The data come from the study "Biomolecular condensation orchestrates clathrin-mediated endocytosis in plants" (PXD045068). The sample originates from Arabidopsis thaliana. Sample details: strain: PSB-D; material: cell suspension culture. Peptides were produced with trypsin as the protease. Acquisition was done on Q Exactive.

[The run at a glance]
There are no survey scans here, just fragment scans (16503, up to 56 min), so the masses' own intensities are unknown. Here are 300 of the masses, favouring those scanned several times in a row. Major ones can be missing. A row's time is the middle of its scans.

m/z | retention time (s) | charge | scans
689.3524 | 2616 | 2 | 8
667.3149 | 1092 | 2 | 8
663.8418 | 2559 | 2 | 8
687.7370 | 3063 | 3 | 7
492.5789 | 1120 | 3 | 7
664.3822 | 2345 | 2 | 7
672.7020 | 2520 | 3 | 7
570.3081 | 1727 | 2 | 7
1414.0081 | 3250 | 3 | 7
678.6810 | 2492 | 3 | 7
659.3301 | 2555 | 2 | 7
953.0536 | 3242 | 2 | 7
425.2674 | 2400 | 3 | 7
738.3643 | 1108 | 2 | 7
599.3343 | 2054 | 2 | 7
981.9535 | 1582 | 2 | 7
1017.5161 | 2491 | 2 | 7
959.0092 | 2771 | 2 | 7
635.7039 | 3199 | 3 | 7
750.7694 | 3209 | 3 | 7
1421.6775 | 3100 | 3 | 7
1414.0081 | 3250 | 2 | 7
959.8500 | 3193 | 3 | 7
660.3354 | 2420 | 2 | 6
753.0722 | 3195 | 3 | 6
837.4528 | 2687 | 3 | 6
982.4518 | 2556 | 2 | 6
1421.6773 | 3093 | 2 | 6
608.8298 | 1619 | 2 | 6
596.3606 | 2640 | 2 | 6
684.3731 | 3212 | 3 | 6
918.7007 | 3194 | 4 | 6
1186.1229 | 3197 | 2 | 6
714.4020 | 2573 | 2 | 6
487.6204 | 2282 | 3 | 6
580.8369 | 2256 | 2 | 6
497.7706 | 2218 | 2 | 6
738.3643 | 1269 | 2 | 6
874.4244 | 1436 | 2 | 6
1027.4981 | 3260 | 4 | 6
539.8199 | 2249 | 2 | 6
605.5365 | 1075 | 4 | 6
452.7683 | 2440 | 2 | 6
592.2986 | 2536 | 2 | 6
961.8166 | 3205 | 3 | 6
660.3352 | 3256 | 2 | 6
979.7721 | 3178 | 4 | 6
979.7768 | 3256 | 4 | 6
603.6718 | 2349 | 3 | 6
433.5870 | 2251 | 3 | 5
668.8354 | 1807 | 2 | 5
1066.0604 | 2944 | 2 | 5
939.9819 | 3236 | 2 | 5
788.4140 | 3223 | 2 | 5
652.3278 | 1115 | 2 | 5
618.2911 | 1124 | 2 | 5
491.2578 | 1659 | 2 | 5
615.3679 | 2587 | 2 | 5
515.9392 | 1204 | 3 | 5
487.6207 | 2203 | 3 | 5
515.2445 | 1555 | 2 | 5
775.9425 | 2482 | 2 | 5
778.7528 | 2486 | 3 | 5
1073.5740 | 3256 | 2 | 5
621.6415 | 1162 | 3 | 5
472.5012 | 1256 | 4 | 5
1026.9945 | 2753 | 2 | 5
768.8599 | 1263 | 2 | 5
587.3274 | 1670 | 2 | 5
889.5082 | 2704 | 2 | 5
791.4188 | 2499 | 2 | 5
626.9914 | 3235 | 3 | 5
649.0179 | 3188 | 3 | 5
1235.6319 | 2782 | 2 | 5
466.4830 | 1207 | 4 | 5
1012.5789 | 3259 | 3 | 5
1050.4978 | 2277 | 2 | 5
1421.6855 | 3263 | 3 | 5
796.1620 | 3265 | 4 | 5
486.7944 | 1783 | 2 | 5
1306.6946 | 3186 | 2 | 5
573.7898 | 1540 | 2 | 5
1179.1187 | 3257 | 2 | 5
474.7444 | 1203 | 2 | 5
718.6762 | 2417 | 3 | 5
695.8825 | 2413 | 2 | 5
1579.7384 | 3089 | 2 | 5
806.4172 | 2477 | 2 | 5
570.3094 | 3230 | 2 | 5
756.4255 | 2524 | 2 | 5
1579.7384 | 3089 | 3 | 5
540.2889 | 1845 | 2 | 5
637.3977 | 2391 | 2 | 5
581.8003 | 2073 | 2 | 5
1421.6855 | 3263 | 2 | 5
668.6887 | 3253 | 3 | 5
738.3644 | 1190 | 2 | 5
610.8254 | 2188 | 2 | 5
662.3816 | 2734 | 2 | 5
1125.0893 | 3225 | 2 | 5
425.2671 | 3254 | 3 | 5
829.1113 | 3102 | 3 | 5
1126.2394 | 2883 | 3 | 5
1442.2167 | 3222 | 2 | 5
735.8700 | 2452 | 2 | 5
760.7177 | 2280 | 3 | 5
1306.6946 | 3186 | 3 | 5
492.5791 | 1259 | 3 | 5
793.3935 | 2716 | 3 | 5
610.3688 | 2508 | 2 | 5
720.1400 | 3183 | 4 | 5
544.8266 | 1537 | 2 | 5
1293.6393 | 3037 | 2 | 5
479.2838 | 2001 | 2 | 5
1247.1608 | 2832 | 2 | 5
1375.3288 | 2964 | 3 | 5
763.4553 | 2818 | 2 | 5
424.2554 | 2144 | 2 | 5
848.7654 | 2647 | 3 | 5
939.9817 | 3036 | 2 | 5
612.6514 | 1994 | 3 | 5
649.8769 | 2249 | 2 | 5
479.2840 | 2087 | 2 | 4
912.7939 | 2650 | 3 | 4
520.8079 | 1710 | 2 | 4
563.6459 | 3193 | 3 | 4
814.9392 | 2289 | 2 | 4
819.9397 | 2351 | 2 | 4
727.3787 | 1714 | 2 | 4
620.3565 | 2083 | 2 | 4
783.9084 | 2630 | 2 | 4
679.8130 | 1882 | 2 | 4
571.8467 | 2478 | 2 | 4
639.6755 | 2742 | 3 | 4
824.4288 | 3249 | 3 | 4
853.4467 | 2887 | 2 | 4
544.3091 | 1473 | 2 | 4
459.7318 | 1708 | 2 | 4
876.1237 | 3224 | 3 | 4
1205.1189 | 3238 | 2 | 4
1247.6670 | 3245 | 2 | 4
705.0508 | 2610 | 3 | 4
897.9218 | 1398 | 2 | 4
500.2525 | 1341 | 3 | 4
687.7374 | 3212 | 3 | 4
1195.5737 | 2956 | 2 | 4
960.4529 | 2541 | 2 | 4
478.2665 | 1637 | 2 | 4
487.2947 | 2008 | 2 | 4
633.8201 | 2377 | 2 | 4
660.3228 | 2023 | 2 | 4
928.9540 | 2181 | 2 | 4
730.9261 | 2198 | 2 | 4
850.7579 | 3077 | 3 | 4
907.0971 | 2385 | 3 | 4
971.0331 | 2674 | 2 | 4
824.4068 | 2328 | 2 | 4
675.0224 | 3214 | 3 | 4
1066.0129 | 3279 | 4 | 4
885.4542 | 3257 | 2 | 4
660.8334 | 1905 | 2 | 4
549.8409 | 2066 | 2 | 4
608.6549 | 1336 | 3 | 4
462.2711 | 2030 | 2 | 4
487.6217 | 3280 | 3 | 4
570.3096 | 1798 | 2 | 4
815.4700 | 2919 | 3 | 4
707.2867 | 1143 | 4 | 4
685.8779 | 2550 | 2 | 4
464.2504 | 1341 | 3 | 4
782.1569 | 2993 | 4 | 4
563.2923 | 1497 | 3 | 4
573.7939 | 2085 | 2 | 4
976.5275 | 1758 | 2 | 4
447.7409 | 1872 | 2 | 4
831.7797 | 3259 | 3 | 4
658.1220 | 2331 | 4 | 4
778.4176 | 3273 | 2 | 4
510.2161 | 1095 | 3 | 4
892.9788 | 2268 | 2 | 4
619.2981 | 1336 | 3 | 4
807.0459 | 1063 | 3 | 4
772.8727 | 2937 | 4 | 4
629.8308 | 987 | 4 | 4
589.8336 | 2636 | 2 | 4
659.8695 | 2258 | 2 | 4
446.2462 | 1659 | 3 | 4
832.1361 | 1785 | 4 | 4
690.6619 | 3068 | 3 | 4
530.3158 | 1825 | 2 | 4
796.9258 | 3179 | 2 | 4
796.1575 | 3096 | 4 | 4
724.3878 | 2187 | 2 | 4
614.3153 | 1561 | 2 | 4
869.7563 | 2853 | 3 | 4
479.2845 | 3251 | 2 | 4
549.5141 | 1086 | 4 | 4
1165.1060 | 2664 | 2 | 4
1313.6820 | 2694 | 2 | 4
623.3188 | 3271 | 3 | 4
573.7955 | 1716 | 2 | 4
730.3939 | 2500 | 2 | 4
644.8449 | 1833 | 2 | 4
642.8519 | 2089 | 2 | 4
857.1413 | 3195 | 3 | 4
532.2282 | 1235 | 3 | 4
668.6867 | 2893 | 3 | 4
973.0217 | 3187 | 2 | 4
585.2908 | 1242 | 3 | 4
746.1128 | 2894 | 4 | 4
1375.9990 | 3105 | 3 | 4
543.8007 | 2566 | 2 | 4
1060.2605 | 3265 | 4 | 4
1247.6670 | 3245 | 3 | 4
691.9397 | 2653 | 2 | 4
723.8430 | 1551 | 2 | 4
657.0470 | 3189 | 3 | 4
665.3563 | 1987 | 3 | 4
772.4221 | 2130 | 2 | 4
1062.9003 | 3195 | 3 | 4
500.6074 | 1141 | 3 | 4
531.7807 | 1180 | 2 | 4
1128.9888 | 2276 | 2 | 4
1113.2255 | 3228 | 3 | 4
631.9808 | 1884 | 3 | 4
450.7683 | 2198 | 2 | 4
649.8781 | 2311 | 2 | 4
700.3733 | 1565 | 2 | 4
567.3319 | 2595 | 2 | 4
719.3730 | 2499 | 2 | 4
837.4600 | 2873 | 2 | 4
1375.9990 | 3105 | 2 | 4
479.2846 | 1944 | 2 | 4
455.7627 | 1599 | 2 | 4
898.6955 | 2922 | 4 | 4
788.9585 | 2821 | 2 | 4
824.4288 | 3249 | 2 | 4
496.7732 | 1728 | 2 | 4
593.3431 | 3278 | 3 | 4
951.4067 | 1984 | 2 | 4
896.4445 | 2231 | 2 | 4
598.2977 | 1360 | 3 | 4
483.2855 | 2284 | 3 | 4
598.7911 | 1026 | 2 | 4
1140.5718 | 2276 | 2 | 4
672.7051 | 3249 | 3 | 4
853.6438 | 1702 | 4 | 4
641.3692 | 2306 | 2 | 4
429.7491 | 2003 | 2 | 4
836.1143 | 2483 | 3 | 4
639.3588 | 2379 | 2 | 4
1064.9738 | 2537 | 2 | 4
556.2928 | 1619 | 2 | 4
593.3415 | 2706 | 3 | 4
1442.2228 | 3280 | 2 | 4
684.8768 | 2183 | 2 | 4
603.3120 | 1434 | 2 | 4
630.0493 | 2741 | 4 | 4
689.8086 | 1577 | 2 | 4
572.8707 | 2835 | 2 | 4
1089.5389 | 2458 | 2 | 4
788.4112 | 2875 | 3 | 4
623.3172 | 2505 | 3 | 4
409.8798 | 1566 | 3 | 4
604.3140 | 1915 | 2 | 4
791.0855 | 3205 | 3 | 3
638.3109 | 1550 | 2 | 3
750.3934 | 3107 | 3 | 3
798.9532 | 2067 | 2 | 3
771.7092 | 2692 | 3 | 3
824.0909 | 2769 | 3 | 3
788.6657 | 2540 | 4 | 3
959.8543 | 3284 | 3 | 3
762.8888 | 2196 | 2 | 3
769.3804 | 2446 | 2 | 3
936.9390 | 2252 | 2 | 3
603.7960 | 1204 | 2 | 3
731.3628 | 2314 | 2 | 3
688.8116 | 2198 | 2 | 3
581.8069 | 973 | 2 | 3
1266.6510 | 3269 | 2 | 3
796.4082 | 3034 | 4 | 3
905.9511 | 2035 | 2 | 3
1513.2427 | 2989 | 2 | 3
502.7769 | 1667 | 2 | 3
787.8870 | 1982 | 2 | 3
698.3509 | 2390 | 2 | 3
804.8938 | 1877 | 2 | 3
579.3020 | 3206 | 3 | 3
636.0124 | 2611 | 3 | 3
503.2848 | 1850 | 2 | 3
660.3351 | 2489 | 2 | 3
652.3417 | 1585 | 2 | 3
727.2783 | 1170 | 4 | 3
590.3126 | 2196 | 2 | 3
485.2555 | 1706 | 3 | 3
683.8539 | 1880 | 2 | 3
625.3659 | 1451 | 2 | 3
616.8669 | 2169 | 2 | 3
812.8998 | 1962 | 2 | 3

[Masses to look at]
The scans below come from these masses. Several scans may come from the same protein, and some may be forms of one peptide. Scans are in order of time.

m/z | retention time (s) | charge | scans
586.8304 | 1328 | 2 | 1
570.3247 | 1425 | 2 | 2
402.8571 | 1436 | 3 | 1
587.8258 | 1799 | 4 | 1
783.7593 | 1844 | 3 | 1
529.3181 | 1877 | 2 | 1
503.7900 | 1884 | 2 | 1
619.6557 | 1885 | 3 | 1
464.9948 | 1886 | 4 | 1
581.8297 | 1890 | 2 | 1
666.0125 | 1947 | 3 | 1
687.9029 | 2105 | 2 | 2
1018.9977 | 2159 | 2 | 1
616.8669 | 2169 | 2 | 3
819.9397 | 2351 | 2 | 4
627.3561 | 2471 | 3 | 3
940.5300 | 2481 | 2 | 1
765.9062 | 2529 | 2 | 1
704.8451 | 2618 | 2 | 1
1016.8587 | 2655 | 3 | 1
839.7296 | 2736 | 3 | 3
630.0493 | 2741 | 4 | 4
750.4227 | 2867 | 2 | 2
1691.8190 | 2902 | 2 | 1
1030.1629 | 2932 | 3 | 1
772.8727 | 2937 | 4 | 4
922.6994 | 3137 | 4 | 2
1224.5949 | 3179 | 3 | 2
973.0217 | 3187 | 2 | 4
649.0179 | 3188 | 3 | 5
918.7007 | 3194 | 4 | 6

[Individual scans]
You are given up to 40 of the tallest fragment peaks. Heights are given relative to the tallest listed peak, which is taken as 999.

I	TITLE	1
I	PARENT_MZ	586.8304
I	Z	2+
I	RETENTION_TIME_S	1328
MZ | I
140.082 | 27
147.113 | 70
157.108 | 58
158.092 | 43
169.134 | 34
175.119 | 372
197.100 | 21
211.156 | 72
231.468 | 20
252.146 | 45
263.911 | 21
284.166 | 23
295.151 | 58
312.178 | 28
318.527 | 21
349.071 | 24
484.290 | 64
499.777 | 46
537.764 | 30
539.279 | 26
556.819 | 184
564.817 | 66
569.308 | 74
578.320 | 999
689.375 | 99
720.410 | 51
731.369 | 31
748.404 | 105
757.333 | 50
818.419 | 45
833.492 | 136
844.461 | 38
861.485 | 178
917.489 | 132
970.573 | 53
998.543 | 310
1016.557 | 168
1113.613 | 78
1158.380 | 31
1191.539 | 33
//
Matches: {"RVVETYIHR": "very strong"}
What each peak is:
y1-H2O+	157.108
y1-NH3+	158.092
y1+	175.119
b5-H2O++	284.166
y2-NH3+	295.151
y2+	312.178
b4+	484.290
b8++	499.777
precursor-NH3++	578.320
y5+	689.375
a6+	720.410
b6-NH3+	731.369
b6+	748.404
y6+	818.419
a7+	833.492
b7-NH3+	844.461
b7+	861.485
y7+	917.489
b8+	998.543
y8+	1016.557

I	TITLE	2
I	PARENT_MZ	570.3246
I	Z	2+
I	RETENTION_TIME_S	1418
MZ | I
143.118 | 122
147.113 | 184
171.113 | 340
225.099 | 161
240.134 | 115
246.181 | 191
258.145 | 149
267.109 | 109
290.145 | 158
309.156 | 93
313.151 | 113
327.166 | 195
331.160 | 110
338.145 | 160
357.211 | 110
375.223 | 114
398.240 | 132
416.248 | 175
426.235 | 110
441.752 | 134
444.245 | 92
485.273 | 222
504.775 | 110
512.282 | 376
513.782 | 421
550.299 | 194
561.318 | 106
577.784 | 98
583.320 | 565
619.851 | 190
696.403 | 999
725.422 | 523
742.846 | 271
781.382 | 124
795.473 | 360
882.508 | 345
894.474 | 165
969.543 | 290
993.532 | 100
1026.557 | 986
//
Matches: {"IGSSVIAHEVK": "very strong"}
What each peak is:
a2+	143.118
y1+	147.113
b2+	171.113
b3-H2O+	240.134
y2+	246.181
b3+	258.145
int(HE)	267.109
b4-H2O+	327.166
int(GSSV)	331.160
int(AHE)	338.145
y3-H2O+	357.211
y3+	375.223
y7++	398.240
a5+	416.248
b5-H2O+	426.235
y8++	441.752
b5+	444.245
y9++	485.273
y10-H2O++	504.775
y4+	512.282
y10++	513.782
precursor-H2O++	561.318
y5+	583.320
y6+	696.403
y7+	795.473
y8+	882.508
b9+	894.474
y9+	969.543
b10+	993.532
y10+	1026.557

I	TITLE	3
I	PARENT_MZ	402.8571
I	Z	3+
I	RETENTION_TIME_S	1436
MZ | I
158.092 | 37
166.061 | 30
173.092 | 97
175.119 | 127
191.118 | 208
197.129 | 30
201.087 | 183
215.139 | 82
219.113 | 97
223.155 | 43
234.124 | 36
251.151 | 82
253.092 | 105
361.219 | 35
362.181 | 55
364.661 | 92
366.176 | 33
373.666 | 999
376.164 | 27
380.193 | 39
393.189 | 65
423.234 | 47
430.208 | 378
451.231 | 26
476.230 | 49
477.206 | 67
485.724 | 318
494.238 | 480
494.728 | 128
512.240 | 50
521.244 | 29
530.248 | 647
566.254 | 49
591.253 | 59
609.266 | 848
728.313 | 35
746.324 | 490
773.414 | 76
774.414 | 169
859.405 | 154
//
Matches: {"FAELHDTSMR": "very strong"}
What each peak is:
y1-NH3+	158.092
int(AE-CO)	173.092
y1+	175.119
a2+	191.118
int(AE)	201.087
b2+	219.113
int(LH-CO)	223.155
int(LH)	251.151
int(HD)	253.092
int(ELH-H2O)	362.181
y6-H2O++	364.661
int(LHD)	366.176
y6++	373.666
y3-NH3+	376.164
int(ELH)	380.193
y3+	393.189
y7++	430.208
int(AELH)	451.231
y4-H2O+	476.230
y8-H2O++	485.724
y4+	494.238
y8++	494.728
y9-H2O++	521.244
y9++	530.248
y5-H2O+	591.253
y5+	609.266
y6-H2O+	728.313
y6+	746.324
y7+	859.405

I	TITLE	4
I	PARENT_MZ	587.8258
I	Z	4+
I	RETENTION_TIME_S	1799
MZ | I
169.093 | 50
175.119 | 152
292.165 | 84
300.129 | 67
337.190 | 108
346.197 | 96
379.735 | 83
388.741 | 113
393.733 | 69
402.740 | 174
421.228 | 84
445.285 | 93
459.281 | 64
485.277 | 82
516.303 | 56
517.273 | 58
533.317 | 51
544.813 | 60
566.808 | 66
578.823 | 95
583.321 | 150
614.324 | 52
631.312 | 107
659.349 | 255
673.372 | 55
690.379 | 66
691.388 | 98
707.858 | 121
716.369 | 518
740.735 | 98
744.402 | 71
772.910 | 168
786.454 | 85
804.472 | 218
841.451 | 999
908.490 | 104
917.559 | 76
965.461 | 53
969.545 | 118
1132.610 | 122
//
Matches: {"KGPLHGTLINGQYKPLNNLDR": "very strong"}
What each peak is:
y1+	175.119
int(YK)	292.165
int(NGQ)	300.129
b7-H2O++	337.190
b7++	346.197
b8-H2O++	393.733
b8++	402.740
y7++	421.228
b9++	459.281
y8++	485.277
b10++	516.303
y4+	517.273
b5+	533.317
b11++	544.813
y9++	566.808
precursor-H2O++++	583.321
y5+	631.312
y11++	659.349
b7-H2O+	673.372
b13++	690.379
b7+	691.388
y12-NH3++	707.858
y12++	716.369
y20+++	740.735
y6+	744.402
y13++	772.910
b8-H2O+	786.454
b8+	804.472
y7+	841.451
y16++	908.490
b9+	917.559
y8+	969.545
y9+	1132.610

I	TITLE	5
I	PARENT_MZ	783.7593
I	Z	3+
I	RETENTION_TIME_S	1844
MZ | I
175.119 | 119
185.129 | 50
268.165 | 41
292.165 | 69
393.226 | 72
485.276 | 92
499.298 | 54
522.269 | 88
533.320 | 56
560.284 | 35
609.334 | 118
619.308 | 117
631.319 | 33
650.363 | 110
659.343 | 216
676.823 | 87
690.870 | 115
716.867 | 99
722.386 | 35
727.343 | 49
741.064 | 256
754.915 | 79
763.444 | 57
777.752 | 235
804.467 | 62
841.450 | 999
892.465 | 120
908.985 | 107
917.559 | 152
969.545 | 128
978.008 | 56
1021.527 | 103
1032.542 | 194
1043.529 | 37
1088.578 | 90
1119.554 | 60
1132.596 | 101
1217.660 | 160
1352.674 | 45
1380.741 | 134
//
Relative to scan 4, this peptide measures about 0.98 Da heavier. The peaks in common include that scan's b9+, y1+, y5+, y7+, y8+, y8++, y9+ and y11++. Moved by the same mass, divided by the ion's charge: scan 4's b13++ to 690.870, y12++ to 716.867, y16++ to 908.985, y20+++ to 741.064.
Matches: {"KGPLHGTLIN[+0.9840]GQYKPLNNLDR": "strong"}
What each peak is:
y1+	175.119
int(GPL)	268.165
int(YK)	292.165
y8++	485.276
b5+	533.320
b12++	609.334
y5+	631.319
y11++	659.343
b13++	690.870
y12++	716.867
y20+++	741.064
b14++	754.915
precursor-H2O+++	777.752
b8+	804.467
y7+	841.450
y16++	908.985
b9+	917.559
y8+	969.545
y9+	1132.596
b12+	1217.660
b13+	1380.741

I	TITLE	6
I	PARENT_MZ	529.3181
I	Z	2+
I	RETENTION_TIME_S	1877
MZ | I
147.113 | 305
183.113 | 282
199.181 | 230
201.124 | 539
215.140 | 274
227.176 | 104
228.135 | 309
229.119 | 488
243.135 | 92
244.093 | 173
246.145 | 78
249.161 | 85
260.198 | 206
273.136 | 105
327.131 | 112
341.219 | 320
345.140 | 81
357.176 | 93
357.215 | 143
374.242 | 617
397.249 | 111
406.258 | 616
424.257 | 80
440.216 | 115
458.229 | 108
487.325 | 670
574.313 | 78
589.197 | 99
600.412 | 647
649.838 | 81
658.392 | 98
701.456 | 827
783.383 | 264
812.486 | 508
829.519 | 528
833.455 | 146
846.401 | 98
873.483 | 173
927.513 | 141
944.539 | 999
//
Matches: {"LDQTLINLK": "very strong"}
What each peak is:
y1+	147.113
int(LI-CO)	199.181
a2+	201.124
int(TL)	215.140
int(LI)	227.176
int(IN)	228.135
b2+	229.119
int(DQ)	244.093
y2+	260.198
int(DQT-H2O)	327.131
int(LIN)	341.219
int(DQT)	345.140
b3+	357.176
y3-NH3+	357.215
y3+	374.242
y7-H2O++	406.258
b4-H2O+	440.216
b4+	458.229
y4+	487.325
y5+	600.412
y6+	701.456
y7-NH3+	812.486
y7+	829.519
y8-NH3+	927.513
y8+	944.539

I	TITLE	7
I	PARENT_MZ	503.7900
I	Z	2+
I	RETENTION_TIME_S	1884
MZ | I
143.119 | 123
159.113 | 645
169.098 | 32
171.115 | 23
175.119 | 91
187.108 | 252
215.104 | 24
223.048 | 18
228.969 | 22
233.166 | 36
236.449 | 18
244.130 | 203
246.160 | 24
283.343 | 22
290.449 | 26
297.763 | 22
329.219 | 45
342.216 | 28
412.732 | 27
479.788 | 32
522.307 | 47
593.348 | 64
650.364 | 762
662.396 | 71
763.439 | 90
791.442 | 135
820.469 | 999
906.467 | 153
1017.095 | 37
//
Matches: {"SVGIGAYLAR": "strong"}
What each peak is:
int(GI-CO)	143.119
a2+	159.113
b2-H2O+	169.098
int(GI)	171.115
y1+	175.119
b2+	187.108
b3+	244.130
y2+	246.160
y3-NH3+	342.216
y4+	522.307
y5+	593.348
y6+	650.364
y7+	763.439
y8+	820.469

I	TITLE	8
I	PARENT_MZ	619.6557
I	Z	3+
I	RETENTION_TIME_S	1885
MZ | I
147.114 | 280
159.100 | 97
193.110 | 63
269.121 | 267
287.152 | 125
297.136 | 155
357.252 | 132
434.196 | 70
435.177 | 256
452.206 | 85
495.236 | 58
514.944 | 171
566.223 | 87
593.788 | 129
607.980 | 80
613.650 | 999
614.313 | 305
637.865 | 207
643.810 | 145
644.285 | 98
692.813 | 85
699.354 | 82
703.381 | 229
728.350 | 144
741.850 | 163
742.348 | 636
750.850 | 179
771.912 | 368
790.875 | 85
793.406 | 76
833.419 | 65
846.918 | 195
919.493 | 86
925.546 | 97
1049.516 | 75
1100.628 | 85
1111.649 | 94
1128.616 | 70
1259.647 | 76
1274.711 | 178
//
Matches: {"QWHMYSVTDRPVPIK": "very strong"}
What each peak is:
y1+	147.114
a2+	287.152
b2-H2O+	297.136
y3+	357.252
b3-H2O+	434.196
b3-NH3+	435.177
b3+	452.206
y13+++	514.944
b4-NH3+	566.223
precursor-H2O+++	613.650
y11++	637.865
b10-NH3++	644.285
b11-NH3++	692.813
y12++	703.381
b12-H2O++	741.850
b12-NH3++	742.348
b12++	750.850
y13++	771.912
b13-NH3++	790.875
b14-H2O++	846.918
y8+	925.546
y10+	1111.649
y11+	1274.711

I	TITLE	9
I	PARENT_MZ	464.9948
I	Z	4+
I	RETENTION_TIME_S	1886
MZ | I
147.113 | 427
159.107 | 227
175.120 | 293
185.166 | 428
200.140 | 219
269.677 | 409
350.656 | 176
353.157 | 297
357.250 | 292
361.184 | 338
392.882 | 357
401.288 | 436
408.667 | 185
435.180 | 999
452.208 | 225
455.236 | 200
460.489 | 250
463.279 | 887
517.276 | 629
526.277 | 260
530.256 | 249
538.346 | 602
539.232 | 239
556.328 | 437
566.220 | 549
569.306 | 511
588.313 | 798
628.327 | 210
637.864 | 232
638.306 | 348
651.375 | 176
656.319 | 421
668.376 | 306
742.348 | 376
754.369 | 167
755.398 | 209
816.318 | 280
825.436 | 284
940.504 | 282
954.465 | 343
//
Same neutral mass as scan 8, in a different charge state and at about the same time. Shared peaks include that scan's b3+, y1+, y3+ and y11++.
Matches: {"QWHMYSVTDRPVPIK": "strong"}
What each peak is:
y1+	147.113
y3+	357.250
b6-NH3++	408.667
b3-NH3+	435.180
b3+	452.208
precursor-H2O++++	460.489
y8++	463.279
y10++	556.328
b4-NH3+	566.220
y11++	637.864
b12-NH3++	742.348
b6-NH3+	816.318

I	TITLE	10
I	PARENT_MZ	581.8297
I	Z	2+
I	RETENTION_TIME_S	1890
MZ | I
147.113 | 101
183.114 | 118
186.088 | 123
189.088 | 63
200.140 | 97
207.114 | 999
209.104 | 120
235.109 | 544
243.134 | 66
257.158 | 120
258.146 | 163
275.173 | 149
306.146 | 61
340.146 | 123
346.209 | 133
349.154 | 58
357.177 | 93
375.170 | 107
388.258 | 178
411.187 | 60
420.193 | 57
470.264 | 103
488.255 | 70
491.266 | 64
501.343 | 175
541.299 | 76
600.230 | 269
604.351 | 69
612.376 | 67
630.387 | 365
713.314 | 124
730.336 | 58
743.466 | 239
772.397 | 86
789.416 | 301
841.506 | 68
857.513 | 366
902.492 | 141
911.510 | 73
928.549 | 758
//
Matches: {"AYANIELLQK": "strong"}
What each peak is:
y1+	147.113
int(AN)	186.088
a2+	207.114
b2+	235.109
int(IE)	243.134
y2-NH3+	258.146
y2+	275.173
b3+	306.146
int(YAN)	349.154
int(NIE)	357.177
y3+	388.258
b4+	420.193
int(NIEL)	470.264
y4+	501.343
y5-H2O+	612.376
y5+	630.387
y6+	743.466
y7+	857.513
y8+	928.549

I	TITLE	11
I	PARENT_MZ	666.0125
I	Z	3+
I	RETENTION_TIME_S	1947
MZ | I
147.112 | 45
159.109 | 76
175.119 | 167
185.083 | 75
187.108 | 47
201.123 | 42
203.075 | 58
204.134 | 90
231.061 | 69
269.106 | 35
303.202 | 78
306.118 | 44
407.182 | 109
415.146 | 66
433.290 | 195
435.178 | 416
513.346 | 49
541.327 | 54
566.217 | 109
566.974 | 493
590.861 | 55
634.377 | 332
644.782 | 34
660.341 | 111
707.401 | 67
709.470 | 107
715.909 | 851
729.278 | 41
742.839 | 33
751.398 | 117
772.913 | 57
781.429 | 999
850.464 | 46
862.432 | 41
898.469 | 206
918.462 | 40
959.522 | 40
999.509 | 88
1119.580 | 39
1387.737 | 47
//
Matches: {"[-17.0265]-QWHMYSVTDRPVPIKR": "very strong"}
What each peak is:
y1+	175.119
int(SV)	187.108
int(VT)	201.123
int(HM)	269.106
a3+	407.182
y7++	433.290
b3+	435.178
y4+	513.346
y9++	541.327
b4+	566.217
y14+++	566.974
y10++	590.861
y11++	634.377
precursor-NH3+++	660.341
y12-NH3++	707.401
y6+	709.470
y12++	715.909
b5+	729.278
y13-NH3++	772.913
y13++	781.429

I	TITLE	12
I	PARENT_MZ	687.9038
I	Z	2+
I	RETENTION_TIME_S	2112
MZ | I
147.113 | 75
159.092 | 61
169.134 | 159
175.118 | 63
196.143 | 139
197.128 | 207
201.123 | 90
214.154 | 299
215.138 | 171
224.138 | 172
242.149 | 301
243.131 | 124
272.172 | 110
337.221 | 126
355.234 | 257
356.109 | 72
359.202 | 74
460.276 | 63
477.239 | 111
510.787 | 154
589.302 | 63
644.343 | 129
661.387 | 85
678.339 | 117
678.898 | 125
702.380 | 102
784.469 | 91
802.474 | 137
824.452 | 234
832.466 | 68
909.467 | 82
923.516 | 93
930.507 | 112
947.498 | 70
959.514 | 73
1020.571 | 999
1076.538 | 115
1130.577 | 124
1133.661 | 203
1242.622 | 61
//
Matches: {"QLLPVYTQIATK": "very strong"}
What each peak is:
y1+	147.113
int(PV-CO)	169.134
int(PV)	197.128
a2+	214.154
b2-H2O+	224.138
b2+	242.149
b3-H2O+	337.221
b3+	355.234
y9++	510.787
y6+	661.387
precursor-H2O++	678.898
int(PVYTQI)	702.380
y7+	824.452
y8+	923.516
y9+	1020.571
y10+	1133.661

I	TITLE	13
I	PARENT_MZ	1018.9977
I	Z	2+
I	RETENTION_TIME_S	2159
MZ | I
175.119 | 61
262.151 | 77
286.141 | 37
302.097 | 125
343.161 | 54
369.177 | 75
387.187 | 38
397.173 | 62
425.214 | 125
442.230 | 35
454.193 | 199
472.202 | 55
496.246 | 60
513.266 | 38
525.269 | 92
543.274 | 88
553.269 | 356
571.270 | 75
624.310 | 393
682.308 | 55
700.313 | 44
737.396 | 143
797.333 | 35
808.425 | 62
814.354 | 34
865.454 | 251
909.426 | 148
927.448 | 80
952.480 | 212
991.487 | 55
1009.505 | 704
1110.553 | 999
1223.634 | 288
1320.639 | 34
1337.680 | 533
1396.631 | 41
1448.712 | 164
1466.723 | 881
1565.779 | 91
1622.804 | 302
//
Matches: {"EDGLGVENLTGSGAIAGAYSR": "very strong"}
What each peak is:
y1+	175.119
y2+	262.151
int(DGL)	286.141
b3+	302.097
int(VEN)	343.161
b4-H2O+	397.173
y3+	425.214
b5-H2O+	454.193
b5+	472.202
y4+	496.246
a6+	543.274
y5+	553.269
b6+	571.270
y6+	624.310
b7-H2O+	682.308
b7+	700.313
y7+	737.396
b8-NH3+	797.333
y8+	808.425
b8+	814.354
y9+	865.454
b9-H2O+	909.426
b9+	927.448
y10+	952.480
y11-H2O+	991.487
y11+	1009.505
y12+	1110.553
y13+	1223.634
y14-NH3+	1320.639
y14+	1337.680
y15-H2O+	1448.712
y15+	1466.723
y16+	1565.779
y17+	1622.804

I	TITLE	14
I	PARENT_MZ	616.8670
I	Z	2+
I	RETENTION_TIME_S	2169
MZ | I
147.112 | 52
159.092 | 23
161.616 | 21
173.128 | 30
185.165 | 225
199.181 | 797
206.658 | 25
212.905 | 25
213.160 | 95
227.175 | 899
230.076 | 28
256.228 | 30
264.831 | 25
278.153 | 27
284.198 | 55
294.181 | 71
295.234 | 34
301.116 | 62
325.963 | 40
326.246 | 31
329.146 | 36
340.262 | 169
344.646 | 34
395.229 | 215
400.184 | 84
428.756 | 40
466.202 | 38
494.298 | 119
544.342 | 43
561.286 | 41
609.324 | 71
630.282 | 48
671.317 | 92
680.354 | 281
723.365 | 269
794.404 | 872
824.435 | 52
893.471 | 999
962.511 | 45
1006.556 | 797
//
Matches: {"LLIVANDVTFK": "very strong"}
What each peak is:
y1+	147.112
int(IV-CO)	185.165
a2+	199.181
int(IV)	213.160
b2+	227.175
int(ND)	230.076
int(IVA)	284.198
y2+	294.181
int(AND)	301.116
int(LIV)	326.246
int(NDV)	329.146
b3+	340.262
y3+	395.229
int(VAND)	400.184
y4+	494.298
y5+	609.324
y6+	723.365
y7+	794.404
y8+	893.471
y9+	1006.556

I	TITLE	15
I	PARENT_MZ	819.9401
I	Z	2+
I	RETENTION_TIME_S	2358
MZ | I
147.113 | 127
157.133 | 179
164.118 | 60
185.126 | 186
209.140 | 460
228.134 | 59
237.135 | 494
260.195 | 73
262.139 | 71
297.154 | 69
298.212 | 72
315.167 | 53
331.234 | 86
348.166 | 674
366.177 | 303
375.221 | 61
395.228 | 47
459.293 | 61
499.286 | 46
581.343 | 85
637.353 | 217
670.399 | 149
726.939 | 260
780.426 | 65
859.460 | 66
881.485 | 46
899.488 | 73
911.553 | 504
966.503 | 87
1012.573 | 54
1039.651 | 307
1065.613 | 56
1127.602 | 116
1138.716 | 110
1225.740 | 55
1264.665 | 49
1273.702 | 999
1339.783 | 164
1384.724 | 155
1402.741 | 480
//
Matches: {"HVEPPLSVYLELDK": "very strong"}
What each peak is:
y1+	147.113
a2+	209.140
b2+	237.135
y2+	262.139
b3-H2O+	348.166
b3+	366.177
y3+	375.221
int(PPLS)	395.228
y11++	637.353
b8+	859.460
y8+	966.503
b11+	1264.665
y11+	1273.702
y12-H2O+	1384.724
y12+	1402.741
Probably co-isolated: AILNSVKPELLQALK (2+, m/z 819.00): b2+ 185.126, y2+ 260.195, b3+ 298.212, y3+ 331.234, y4+ 459.293, b5+ 499.286, y8+ 911.553, y9+ 1039.651, y10+ 1138.716, y11+ 1225.740, y12+ 1339.783

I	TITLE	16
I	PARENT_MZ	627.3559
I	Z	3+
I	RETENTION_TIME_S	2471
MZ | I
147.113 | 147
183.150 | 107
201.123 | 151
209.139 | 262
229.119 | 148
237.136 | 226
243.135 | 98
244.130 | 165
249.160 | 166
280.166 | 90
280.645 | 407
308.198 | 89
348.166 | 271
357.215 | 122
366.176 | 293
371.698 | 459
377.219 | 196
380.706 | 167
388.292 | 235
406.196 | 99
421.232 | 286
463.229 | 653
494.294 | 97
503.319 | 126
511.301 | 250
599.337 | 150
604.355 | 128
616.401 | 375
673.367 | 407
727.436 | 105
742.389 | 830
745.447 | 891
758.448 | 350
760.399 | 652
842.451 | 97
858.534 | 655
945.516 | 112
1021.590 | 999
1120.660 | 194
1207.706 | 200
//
Relative to scan 15, the neutral mass is about 241.18 Da heavier. The peaks in common include scan 15's b2+, b3+ and y1+. Moved by the same mass: that scan's y2+ to 503.319 (y4+ here), y3+ to 616.401 (y5+ here), y8+ to 1207.706 (y10+ here).
Matches: {"HVEPPLSVYLELDKLK": "very strong"}
What each peak is:
y1+	147.113
int(LS)	201.123
a2+	209.139
int(VE)	229.119
b2+	237.136
int(LE)	243.135
int(DK)	244.130
b5++	280.645
int(PPL)	308.198
b3-H2O+	348.166
int(LDK)	357.215
b3+	366.176
b7-H2O++	371.698
b7++	380.706
y3+	388.292
int(YLE)	406.196
b8-H2O++	421.232
b4+	463.229
int(PPLSV)	494.294
y4+	503.319
y8++	511.301
y10++	604.355
y5+	616.401
b6+	673.367
y6-H2O+	727.436
b7-H2O+	742.389
y6+	745.447
b7+	760.399
y7+	858.534
y8+	1021.590
y9+	1120.660
y10+	1207.706

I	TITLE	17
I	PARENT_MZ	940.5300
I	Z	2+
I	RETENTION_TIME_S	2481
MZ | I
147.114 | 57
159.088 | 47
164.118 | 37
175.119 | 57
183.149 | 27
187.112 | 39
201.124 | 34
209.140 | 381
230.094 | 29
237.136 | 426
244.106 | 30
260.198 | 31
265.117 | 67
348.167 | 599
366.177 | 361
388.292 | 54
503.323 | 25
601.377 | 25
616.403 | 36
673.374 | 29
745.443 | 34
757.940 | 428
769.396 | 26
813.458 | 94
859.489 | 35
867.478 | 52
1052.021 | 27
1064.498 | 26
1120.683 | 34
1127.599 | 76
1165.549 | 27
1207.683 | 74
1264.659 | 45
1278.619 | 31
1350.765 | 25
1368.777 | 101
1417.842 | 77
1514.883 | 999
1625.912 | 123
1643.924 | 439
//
Same neutral mass as scan 16, at another charge and at about the same time. The peaks in common include that scan's b6+, y1+, y3+, y4+, y5+, y6+, y9+ and y10+.
Matches: {"HVEPPLSVYLELDKLK": "very strong"}
What each peak is:
y1+	147.114
int(LS)	201.124
a2+	209.140
b2+	237.136
y2+	260.198
b3-H2O+	348.167
b3+	366.177
y3+	388.292
y4+	503.323
y5+	616.403
b6+	673.374
y6+	745.443
y13++	757.940
y14-H2O++	813.458
b15++	867.478
y9+	1120.683
y10+	1207.683
b11+	1264.659
y12+	1417.842
y13+	1514.883
y14-H2O+	1625.912
y14+	1643.924

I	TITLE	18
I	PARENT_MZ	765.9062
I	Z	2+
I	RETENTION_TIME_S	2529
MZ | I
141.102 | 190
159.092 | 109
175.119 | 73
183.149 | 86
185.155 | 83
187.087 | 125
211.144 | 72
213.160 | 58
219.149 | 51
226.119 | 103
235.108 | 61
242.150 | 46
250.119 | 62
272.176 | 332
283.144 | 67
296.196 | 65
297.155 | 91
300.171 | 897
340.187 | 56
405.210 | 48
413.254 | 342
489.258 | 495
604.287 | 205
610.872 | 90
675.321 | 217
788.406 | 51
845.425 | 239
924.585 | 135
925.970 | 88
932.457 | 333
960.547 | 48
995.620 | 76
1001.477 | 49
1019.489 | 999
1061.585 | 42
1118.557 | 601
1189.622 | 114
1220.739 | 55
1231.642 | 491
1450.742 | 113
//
Matches: {"LWLVSSGLAN[+0.9840]GAWR": "very strong"}
What each peak is:
imm(W)	159.092
y1+	175.119
int(LV)	213.160
int(GLA)	242.150
a2+	272.176
b2+	300.171
b3+	413.254
y4+	489.258
y5+	604.287
y6+	675.321
y7+	788.406
y8+	845.425
y9+	932.457
y10-H2O+	1001.477
y10+	1019.489
y11+	1118.557
y12+	1231.642

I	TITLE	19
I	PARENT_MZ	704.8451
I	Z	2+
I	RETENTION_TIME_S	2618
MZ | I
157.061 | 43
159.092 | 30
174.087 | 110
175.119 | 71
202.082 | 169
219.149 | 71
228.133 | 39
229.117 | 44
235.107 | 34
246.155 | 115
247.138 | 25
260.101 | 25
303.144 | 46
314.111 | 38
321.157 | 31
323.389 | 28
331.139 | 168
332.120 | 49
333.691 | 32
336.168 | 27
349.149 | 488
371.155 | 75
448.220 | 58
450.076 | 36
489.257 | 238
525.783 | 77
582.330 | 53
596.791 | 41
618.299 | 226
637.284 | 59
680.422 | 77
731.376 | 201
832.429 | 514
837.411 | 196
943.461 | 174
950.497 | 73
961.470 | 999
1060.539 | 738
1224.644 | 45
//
Matches: {"NSFVETLEGWAR": "very strong"}
What each peak is:
imm(W)	159.092
a2+	174.087
y1+	175.119
b2+	202.082
int(VE)	229.117
int(SF)	235.107
y2+	246.155
a3+	321.157
b3-H2O+	331.139
b3-NH3+	332.120
b3+	349.149
b4+	448.220
y4+	489.257
y5+	618.299
y6+	731.376
y7+	832.429
y8-H2O+	943.461
y8+	961.470
y9+	1060.539

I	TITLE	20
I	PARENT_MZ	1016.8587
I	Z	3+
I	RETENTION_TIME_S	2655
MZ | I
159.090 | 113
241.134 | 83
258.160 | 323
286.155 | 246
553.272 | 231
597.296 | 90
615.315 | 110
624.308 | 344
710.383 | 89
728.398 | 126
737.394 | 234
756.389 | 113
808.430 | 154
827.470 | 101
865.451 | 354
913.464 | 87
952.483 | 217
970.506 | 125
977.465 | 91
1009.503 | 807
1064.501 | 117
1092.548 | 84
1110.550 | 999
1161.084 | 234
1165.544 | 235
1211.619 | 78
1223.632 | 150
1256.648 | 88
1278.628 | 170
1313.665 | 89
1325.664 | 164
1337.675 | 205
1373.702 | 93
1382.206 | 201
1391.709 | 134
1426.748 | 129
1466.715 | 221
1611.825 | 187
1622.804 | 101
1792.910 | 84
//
Relative to scan 13, the neutral mass is about 1011.57 Da heavier. Recurring here: scan 13's y9+, y10+, y11+, y12+, y13+, y14+, y15+ and y17+. Moved by the same mass: that scan's b3+ to 1313.665 (b12+ here).
Matches: {"WVIDTIVGKEDGLGVENLTGSGAIAGAYSR": "very strong"}
What each peak is:
imm(W)	159.090
a2+	258.160
b2+	286.155
y5+	553.272
b5-H2O+	597.296
b5+	615.315
y6+	624.308
b6-H2O+	710.383
b6+	728.398
y7+	737.394
y8+	808.430
b7+	827.470
y9+	865.451
b17++	913.464
y10+	952.483
y11+	1009.503
b21++	1092.548
y12+	1110.550
y24++	1161.084
y13+	1223.632
b11+	1256.648
b12+	1313.665
y27++	1325.664
y14+	1337.675
y28-NH3++	1373.702
y28++	1382.206
b13+	1426.748
y15+	1466.715
y17+	1622.804
y19+	1792.910
Probably co-isolated: INTQWLLTSGTTEANAWK (2+, m/z 1017.52): y9+ 977.465, y10+ 1064.501, y11+ 1165.544, y12+ 1278.628, y13+ 1391.709

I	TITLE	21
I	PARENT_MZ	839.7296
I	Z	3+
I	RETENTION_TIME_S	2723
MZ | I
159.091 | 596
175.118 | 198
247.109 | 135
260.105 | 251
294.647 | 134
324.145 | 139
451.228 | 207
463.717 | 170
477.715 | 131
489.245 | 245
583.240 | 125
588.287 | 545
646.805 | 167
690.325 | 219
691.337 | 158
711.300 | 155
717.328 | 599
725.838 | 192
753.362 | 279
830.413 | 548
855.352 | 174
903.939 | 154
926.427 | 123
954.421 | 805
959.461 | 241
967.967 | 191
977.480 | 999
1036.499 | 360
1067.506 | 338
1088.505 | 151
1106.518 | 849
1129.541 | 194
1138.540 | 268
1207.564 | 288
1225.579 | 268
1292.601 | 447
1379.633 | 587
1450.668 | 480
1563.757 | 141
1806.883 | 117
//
Matches: {"MQWHQSGVIASWEFLEHFER": "very strong"}
What each peak is:
imm(W)	159.091
y1+	175.118
b2+	260.105
y4++	294.647
int(WH)	324.145
y3+	451.228
b8++	477.715
y7++	489.245
b4+	583.240
y4+	588.287
y9++	646.805
y10++	690.325
y17+++	691.337
b5+	711.300
y5+	717.328
y11++	725.838
y18+++	753.362
y6+	830.413
b7+	855.352
y15++	903.939
a8+	926.427
b8+	954.421
y7-H2O+	959.461
y16++	967.967
y7+	977.480
y17++	1036.499
b9+	1067.506
y8-H2O+	1088.505
y8+	1106.518
y18++	1129.541
b10+	1138.540
b11-H2O+	1207.564
b11+	1225.579
y9+	1292.601
y10+	1379.633
y11+	1450.668
y12+	1563.757
y15+	1806.883

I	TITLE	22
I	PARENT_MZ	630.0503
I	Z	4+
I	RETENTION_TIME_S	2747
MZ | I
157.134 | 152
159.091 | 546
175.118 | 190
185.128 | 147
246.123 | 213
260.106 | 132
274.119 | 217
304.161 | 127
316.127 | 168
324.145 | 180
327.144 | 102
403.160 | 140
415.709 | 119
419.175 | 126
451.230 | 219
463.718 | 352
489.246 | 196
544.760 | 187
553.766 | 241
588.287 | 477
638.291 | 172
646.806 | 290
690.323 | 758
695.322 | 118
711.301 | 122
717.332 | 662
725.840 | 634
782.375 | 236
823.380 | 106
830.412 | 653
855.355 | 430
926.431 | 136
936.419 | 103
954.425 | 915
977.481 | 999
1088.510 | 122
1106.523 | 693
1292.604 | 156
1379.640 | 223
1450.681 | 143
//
Same neutral mass as scan 21, at another charge and at about the same time. The peaks in common include that scan's y7++, y8+, y9+, y9++, y10+, y10++, y11+ and y11++.
Matches: {"MQWHQSGVIASWEFLEHFER": "very strong"}
What each peak is:
int(IA-CO)	157.134
imm(W)	159.091
y1+	175.118
int(IA)	185.128
int(SW-CO)	246.123
b2+	260.106
int(SW)	274.119
y2+	304.161
int(WE)	316.127
int(WH)	324.145
int(SWE)	403.160
y6++	415.709
b7-H2O++	419.175
y3+	451.230
y7++	489.246
y8-H2O++	544.760
y8++	553.766
y4+	588.287
y9-NH3++	638.291
y9++	646.806
y10++	690.323
b5+	711.301
y5+	717.332
y11++	725.840
y12++	782.375
y6+	830.412
b7+	855.355
a8+	926.431
b8-H2O+	936.419
b8+	954.425
y7+	977.481
y8-H2O+	1088.510
y8+	1106.523
y9+	1292.604
y10+	1379.640
y11+	1450.681

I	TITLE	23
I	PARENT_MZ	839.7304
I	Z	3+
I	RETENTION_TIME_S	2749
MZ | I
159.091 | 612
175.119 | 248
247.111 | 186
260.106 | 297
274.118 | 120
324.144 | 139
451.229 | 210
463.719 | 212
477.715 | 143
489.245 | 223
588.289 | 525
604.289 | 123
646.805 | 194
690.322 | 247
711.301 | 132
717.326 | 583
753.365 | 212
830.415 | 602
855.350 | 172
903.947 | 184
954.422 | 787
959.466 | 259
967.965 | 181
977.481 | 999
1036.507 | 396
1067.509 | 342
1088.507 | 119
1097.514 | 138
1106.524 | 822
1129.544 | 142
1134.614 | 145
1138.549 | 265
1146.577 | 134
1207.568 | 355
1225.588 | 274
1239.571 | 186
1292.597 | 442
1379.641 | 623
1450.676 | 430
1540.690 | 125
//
The same precursor as scan 21 and at about the same time. Recurring here: scan 21's y10+, y10++, y11+, y15++, y16++, y17++, y18++ and y18+++.
Matches: {"MQWHQSGVIASWEFLEHFER": "very strong"}
What each peak is:
imm(W)	159.091
y1+	175.119
b2+	260.106
int(SW)	274.118
int(WH)	324.144
y3+	451.229
b8++	477.715
y7++	489.245
y4+	588.289
b11-H2O++	604.289
y9++	646.805
y10++	690.322
b5+	711.301
y5+	717.326
y18+++	753.365
y6+	830.415
b7+	855.350
y15++	903.947
b8+	954.422
y7-H2O+	959.466
y16++	967.965
y7+	977.481
y17++	1036.507
b9+	1067.509
y8-H2O+	1088.507
y8+	1106.524
y18++	1129.544
b10+	1138.549
b11-H2O+	1207.568
y9+	1292.597
y10+	1379.641
y11+	1450.676
b13+	1540.690

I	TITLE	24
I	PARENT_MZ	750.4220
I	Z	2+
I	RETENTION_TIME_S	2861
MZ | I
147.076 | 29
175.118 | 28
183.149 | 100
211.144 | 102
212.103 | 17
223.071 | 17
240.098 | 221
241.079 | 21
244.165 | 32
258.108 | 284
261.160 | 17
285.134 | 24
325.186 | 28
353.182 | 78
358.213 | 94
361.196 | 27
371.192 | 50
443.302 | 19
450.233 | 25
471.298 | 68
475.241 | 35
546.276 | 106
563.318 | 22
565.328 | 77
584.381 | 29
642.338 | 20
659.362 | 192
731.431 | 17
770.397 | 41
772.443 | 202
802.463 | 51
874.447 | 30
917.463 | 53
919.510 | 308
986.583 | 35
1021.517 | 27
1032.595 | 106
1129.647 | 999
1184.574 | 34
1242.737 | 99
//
Matches: {"EQLPLFIIANWR": "very strong"}
What each peak is:
y1+	175.118
int(LP-CO)	183.149
int(LP)	211.144
b2-H2O+	240.098
b2-NH3+	241.079
b2+	258.108
int(LF)	261.160
b3-H2O+	353.182
int(PLF)	358.213
y2+	361.196
b3+	371.192
b4-H2O+	450.233
int(LPLF)	471.298
y3+	475.241
y4+	546.276
b5-H2O+	563.318
y9++	565.328
int(PLFII)	584.381
y5-NH3+	642.338
y5+	659.362
y6+	772.443
y7+	919.510
y8+	1032.595
y9+	1129.647
y10+	1242.737

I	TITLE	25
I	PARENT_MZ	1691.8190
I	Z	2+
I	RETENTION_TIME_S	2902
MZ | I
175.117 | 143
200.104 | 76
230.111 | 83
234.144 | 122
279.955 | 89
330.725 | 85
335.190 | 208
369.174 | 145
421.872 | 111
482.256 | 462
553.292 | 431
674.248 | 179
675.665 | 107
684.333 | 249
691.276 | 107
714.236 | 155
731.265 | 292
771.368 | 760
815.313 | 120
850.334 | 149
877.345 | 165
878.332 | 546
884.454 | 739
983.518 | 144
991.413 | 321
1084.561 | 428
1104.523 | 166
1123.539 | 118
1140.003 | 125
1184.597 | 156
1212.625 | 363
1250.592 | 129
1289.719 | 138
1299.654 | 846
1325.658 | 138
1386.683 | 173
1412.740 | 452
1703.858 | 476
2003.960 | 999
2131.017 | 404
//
Matches: {"QTTMNDGFLLQQGQDYQLSQTVLSMAFTSK picked at isotope +2": "strong"}
What each peak is:
b2+	230.111
y2+	234.144
y3+	335.190
y4+	482.256
y5+	553.292
b6-NH3+	674.248
y6+	684.333
b6+	691.276
b7-NH3+	731.265
y7+	771.368
b8-H2O+	877.345
b8-NH3+	878.332
y8+	884.454
y9+	983.518
b9-NH3+	991.413
y10+	1084.561
y11+	1212.625
y12+	1299.654
y13+	1412.740
y15+	1703.858
y18+	2003.960

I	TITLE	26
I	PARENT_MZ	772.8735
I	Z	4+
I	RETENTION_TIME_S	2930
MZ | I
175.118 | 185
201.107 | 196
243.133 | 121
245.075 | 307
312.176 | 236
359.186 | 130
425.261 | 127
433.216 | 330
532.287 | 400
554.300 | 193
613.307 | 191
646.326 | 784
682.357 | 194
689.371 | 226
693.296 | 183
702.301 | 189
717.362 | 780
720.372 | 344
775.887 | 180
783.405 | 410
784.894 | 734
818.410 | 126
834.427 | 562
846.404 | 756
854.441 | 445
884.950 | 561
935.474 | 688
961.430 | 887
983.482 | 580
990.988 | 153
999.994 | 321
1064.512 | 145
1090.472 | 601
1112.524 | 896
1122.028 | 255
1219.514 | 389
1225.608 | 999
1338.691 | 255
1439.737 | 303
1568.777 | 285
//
Matches: {"RFEVNAEDEETTVETILEEATQEIHR": "very strong"}
What each peak is:
y1+	175.118
int(LE)	243.133
int(ED)	245.075
y2+	312.176
b6++	359.186
y3+	425.261
b3+	433.216
b4+	532.287
y4+	554.300
y10++	613.307
b5+	646.326
y5+	682.357
a6+	689.371
b12-H2O++	702.301
b6+	717.362
y12++	720.372
y13-H2O++	775.887
y6+	783.405
y13++	784.894
a7+	818.410
y14++	834.427
b7+	846.404
y7+	854.441
y15++	884.950
y16++	935.474
b8+	961.430
y8+	983.482
y17-H2O++	990.988
y17++	999.994
y18++	1064.512
b9+	1090.472
y9+	1112.524
y19++	1122.028
b10+	1219.514
y10+	1225.608
y11+	1338.691
y12+	1439.737
y13+	1568.777

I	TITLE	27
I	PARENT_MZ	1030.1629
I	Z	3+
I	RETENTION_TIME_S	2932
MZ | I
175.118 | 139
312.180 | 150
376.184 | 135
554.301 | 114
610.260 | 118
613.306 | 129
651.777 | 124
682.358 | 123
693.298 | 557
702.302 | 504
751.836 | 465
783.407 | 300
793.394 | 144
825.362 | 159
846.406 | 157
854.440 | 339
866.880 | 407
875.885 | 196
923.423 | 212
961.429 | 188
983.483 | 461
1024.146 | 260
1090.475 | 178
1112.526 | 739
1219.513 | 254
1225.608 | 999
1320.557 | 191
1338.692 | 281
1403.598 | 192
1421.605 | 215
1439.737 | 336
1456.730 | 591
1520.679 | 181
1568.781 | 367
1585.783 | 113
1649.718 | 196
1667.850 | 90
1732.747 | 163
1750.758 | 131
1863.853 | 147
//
The same neutral mass as scan 26, at another charge and at about the same time. Recurring here: scan 26's y7+, y8+, y9+, y10+, y10++, y11+, y12+ and y13+.
Matches: {"RFEVNAEDEETTVETILEEATQEIHR": "very strong"}
What each peak is:
y1+	175.118
y2+	312.180
int(FEV)	376.184
y4+	554.301
b10++	610.260
y10++	613.306
b11-H2O++	651.777
y5+	682.358
b12-H2O++	702.302
b13-H2O++	751.836
y6+	783.407
b14++	825.362
b7+	846.406
y7+	854.440
b15-H2O++	866.880
b15++	875.885
b16-H2O++	923.423
b8+	961.429
y8+	983.483
precursor-H2O+++	1024.146
b9+	1090.475
y9+	1112.526
b10+	1219.513
y10+	1225.608
b11+	1320.557
y11+	1338.692
b12-H2O+	1403.598
b12+	1421.605
y12+	1439.737
b13+	1520.679
y13+	1568.781
b14+	1649.718
y14+	1667.850
b15-H2O+	1732.747
b15+	1750.758
b16+	1863.853

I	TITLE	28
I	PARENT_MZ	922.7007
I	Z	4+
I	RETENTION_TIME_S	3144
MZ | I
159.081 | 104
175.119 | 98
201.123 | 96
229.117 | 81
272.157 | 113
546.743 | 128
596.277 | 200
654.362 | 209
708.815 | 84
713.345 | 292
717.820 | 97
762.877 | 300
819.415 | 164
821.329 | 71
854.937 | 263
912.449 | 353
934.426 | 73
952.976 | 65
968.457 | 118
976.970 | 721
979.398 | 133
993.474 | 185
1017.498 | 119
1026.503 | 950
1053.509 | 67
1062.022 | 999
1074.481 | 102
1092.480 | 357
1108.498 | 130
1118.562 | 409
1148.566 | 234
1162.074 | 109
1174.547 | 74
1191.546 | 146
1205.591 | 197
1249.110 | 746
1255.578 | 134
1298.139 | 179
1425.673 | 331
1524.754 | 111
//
Matches: {"SAISETM[+15.9949]ENLVSSSLAVEDALVGLFDHSDHTLQR": "very strong"}
What each peak is:
y1+	175.119
int(IS)	201.123
int(VE)	229.117
b3+	272.157
y5+	654.362
y12++	713.345
y13++	762.877
y14++	819.415
y15++	854.937
y16++	912.449
y17-NH3++	968.457
y17++	976.970
b9+	979.398
y8+	993.474
y18-H2O++	1017.498
y18++	1026.503
y19-NH3++	1053.509
y19++	1062.022
b10-H2O+	1074.481
b10+	1092.480
y9+	1108.498
y20++	1118.562
y21++	1162.074
b11+	1191.546
y22++	1205.591
y23++	1249.110
y10+	1255.578
y12+	1425.673
y13+	1524.754

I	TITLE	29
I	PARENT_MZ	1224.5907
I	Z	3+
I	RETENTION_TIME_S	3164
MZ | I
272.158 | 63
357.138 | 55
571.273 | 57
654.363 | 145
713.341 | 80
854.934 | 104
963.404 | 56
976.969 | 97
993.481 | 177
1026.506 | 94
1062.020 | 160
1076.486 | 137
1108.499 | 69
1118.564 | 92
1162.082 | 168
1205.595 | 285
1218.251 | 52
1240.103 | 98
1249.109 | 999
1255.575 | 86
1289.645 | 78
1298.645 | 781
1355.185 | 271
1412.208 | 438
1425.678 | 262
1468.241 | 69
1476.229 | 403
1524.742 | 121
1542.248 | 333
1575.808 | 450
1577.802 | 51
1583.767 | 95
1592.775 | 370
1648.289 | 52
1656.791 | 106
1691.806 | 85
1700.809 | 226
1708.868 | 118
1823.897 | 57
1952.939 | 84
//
Relative to scan 28, the neutral mass is about 16.02 Da lighter. Shared peaks include scan 28's y15++, y17++, y18++, y19++, y20++, y21++, y22++ and y23++.
Matches: {"SAISETMENLVSSSLAVEDALVGLFDHSDHTLQR": "strong"}
What each peak is:
b3+	272.158
b6-H2O+	571.273
y5+	654.363
y12++	713.341
y15++	854.934
b9+	963.404
y17++	976.969
y8+	993.481
y18++	1026.506
y19++	1062.020
b10+	1076.486
y9+	1108.499
y20++	1118.564
y21++	1162.082
y22++	1205.595
y23-H2O++	1240.103
y23++	1249.109
y10+	1255.575
y24-H2O++	1289.645
y24++	1298.645
y25++	1355.185
y26++	1412.208
y12+	1425.678
y13+	1524.742
y28++	1542.248
y29-H2O++	1583.767
y29++	1592.775
y30-H2O++	1648.289
y31-H2O++	1691.806
y31++	1700.809
y15+	1708.868
y16+	1823.897
y17+	1952.939

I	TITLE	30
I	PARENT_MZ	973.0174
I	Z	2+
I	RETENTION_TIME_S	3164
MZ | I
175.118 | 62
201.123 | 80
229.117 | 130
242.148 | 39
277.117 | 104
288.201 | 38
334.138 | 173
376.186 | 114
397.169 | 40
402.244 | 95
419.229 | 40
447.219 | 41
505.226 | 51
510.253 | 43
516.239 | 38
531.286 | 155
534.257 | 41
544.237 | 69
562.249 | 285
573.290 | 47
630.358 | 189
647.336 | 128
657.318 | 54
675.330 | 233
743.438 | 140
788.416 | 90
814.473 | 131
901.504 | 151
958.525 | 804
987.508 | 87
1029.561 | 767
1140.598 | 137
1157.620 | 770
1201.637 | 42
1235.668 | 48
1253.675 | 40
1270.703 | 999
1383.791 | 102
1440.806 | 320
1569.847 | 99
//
Matches: {"DLFEGILQAGSAIVENLR": "strong"}
What each peak is:
y1+	175.118
a2+	201.123
b2+	229.117
int(LQ)	242.148
int(FE)	277.117
y2+	288.201
int(FEG)	334.138
b3+	376.186
y3+	402.244
int(LFEG)	447.219
b4+	505.226
y4+	531.286
b5-H2O+	544.237
b5+	562.249
y5+	630.358
a6+	647.336
b6-H2O+	657.318
b6+	675.330
y6+	743.438
b7+	788.416
y7+	814.473
y8+	901.504
y9+	958.525
b9+	987.508
y10+	1029.561
y11-NH3+	1140.598
y11+	1157.620
y12-NH3+	1253.675
y12+	1270.703
y13+	1383.791
y14+	1440.806
y15+	1569.847

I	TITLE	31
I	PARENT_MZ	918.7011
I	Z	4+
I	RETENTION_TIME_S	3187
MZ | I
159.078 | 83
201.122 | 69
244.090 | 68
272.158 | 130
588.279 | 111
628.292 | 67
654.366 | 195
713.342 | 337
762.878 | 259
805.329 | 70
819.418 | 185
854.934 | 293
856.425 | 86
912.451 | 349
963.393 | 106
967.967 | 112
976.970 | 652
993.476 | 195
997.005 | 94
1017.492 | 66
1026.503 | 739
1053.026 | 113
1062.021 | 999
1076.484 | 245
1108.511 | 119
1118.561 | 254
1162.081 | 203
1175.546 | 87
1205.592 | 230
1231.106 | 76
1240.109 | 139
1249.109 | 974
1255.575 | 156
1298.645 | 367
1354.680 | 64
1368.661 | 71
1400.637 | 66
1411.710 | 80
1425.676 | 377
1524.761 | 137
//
Same neutral mass as scan 29, in a different charge state and at about the same time. Recurring here: that scan's y17++, y18++, y19++, y20++, y21++, y22++, y23++ and y24++.
Matches: {"SAISETMENLVSSSLAVEDALVGLFDHSDHTLQR": "very strong"}
What each peak is:
b2+	159.078
int(IS)	201.122
int(EN)	244.090
b3+	272.158
y10++	628.292
y5+	654.366
y12++	713.342
y13++	762.878
y14++	819.418
y15++	854.934
y7+	856.425
y16++	912.451
b9+	963.393
y17-H2O++	967.967
y17++	976.970
y8+	993.476
y18-H2O++	1017.492
y18++	1026.503
y19-H2O++	1053.026
y19++	1062.021
b10+	1076.484
y9+	1108.511
y20++	1118.561
y21++	1162.081
b11+	1175.546
y22++	1205.592
y23-H2O++	1240.109
y23++	1249.109
y10+	1255.575
y24++	1298.645
y11+	1368.661
y12+	1425.676
y13+	1524.761

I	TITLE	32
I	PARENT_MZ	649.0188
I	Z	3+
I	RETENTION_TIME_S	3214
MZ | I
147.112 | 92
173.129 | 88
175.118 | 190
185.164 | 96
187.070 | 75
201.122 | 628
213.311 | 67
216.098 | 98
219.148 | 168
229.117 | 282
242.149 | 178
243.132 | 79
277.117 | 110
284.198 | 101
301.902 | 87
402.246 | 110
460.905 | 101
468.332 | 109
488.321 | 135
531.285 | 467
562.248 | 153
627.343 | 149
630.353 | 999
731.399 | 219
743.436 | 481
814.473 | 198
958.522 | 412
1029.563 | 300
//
Same neutral mass as scan 30, at another charge. Shared peaks include that scan's y1+, y3+, y4+, y5+, y6+, y7+, y9+ and y10+.
Matches: {"DLFEGILQAGSAIVENLR": "very strong"}
What each peak is:
y1+	175.118
int(EG)	187.070
a2+	201.122
int(AGS)	216.098
b2+	229.117
int(LQ)	242.149
int(FE)	277.117
y3+	402.246
y4+	531.285
b5+	562.248
y12-NH3++	627.343
y5+	630.353
y6+	743.436
y7+	814.473
y9+	958.522
y10+	1029.563

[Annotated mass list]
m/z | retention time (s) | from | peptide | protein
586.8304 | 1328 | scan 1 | RVVETYIHR | ACC2
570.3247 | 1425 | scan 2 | IGSSVIAHEVK | ACC2 (or a close relative)
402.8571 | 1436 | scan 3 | FAELHDTSMR | ACC2 (or a close relative)
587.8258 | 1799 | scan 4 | KGPLHGTLINGQYKPLNNLDR | ACC2
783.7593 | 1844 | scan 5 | KGPLHGTLIN[+0.9840]GQYKPLNNLDR | ACC2
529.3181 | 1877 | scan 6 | LDQTLINLK | ACC2
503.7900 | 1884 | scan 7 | SVGIGAYLAR | ACC2
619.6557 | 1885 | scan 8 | QWHMYSVTDRPVPIK | ACC2
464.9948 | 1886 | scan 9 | QWHMYSVTDRPVPIK | ACC2
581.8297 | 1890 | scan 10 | AYANIELLQK | ACC2
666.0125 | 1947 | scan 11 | [-17.0265]-QWHMYSVTDRPVPIKR | ACC2
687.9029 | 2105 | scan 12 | QLLPVYTQIATK | ACC2
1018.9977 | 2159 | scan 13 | EDGLGVENLTGSGAIAGAYSR | ACC2
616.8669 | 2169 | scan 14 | LLIVANDVTFK | ACC2
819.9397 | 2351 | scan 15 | HVEPPLSVYLELDK | ACC2
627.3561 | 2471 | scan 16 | HVEPPLSVYLELDKLK | ACC2
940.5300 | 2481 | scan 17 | HVEPPLSVYLELDKLK | ACC2
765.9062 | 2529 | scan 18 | LWLVSSGLAN[+0.9840]GAWR | ACC2
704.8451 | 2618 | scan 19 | NSFVETLEGWAR | ACC2
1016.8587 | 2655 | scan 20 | WVIDTIVGKEDGLGVENLTGSGAIAGAYSR | ACC2
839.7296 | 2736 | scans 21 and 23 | MQWHQSGVIASWEFLEHFER | ACC2
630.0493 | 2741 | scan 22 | MQWHQSGVIASWEFLEHFER | ACC2
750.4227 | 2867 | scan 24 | EQLPLFIIANWR | ACC2
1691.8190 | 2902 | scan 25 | QTTMNDGFLLQQGQDYQLSQTVLSMAFTSK picked at isotope +2 | ACC2
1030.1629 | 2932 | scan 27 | RFEVNAEDEETTVETILEEATQEIHR | ACC2
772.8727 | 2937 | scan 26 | RFEVNAEDEETTVETILEEATQEIHR | ACC2
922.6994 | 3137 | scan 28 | SAISETM[+15.9949]ENLVSSSLAVEDALVGLFDHSDHTLQR | ACC2
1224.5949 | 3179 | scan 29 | SAISETMENLVSSSLAVEDALVGLFDHSDHTLQR | ACC2
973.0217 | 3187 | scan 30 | DLFEGILQAGSAIVENLR | ACC2
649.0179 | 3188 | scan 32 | DLFEGILQAGSAIVENLR | ACC2
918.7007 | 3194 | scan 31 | SAISETMENLVSSSLAVEDALVGLFDHSDHTLQR | ACC2

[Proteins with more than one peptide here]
- Scans 1, 2, 3, 4, 5, 6, 7, 8, 9, 10, 11, 12, 13, 14, 15, 16, 17, 18, 19, 20, 21, 22, 23, 24, 25, 26, 27, 28, 29, 30, 31 and 32: 23 peptides of Acetyl-CoA carboxylase 2 (ACC2, F4I1L3). These scans cover residues 1138-1180, 1193-1212, 1361-1376, 1390-1405, 1414-1443, 1491-1516, 1534-1547, 1582-1602, 1696-1706, 1780-1790, 1798-1827, 1842-1851, 1973-1984, 2051-2062, 2070-2087, 2155-2163, 2174-2183 and 2191-2212 of its 2355 residues. 2 of the peptides could also come from a close relative.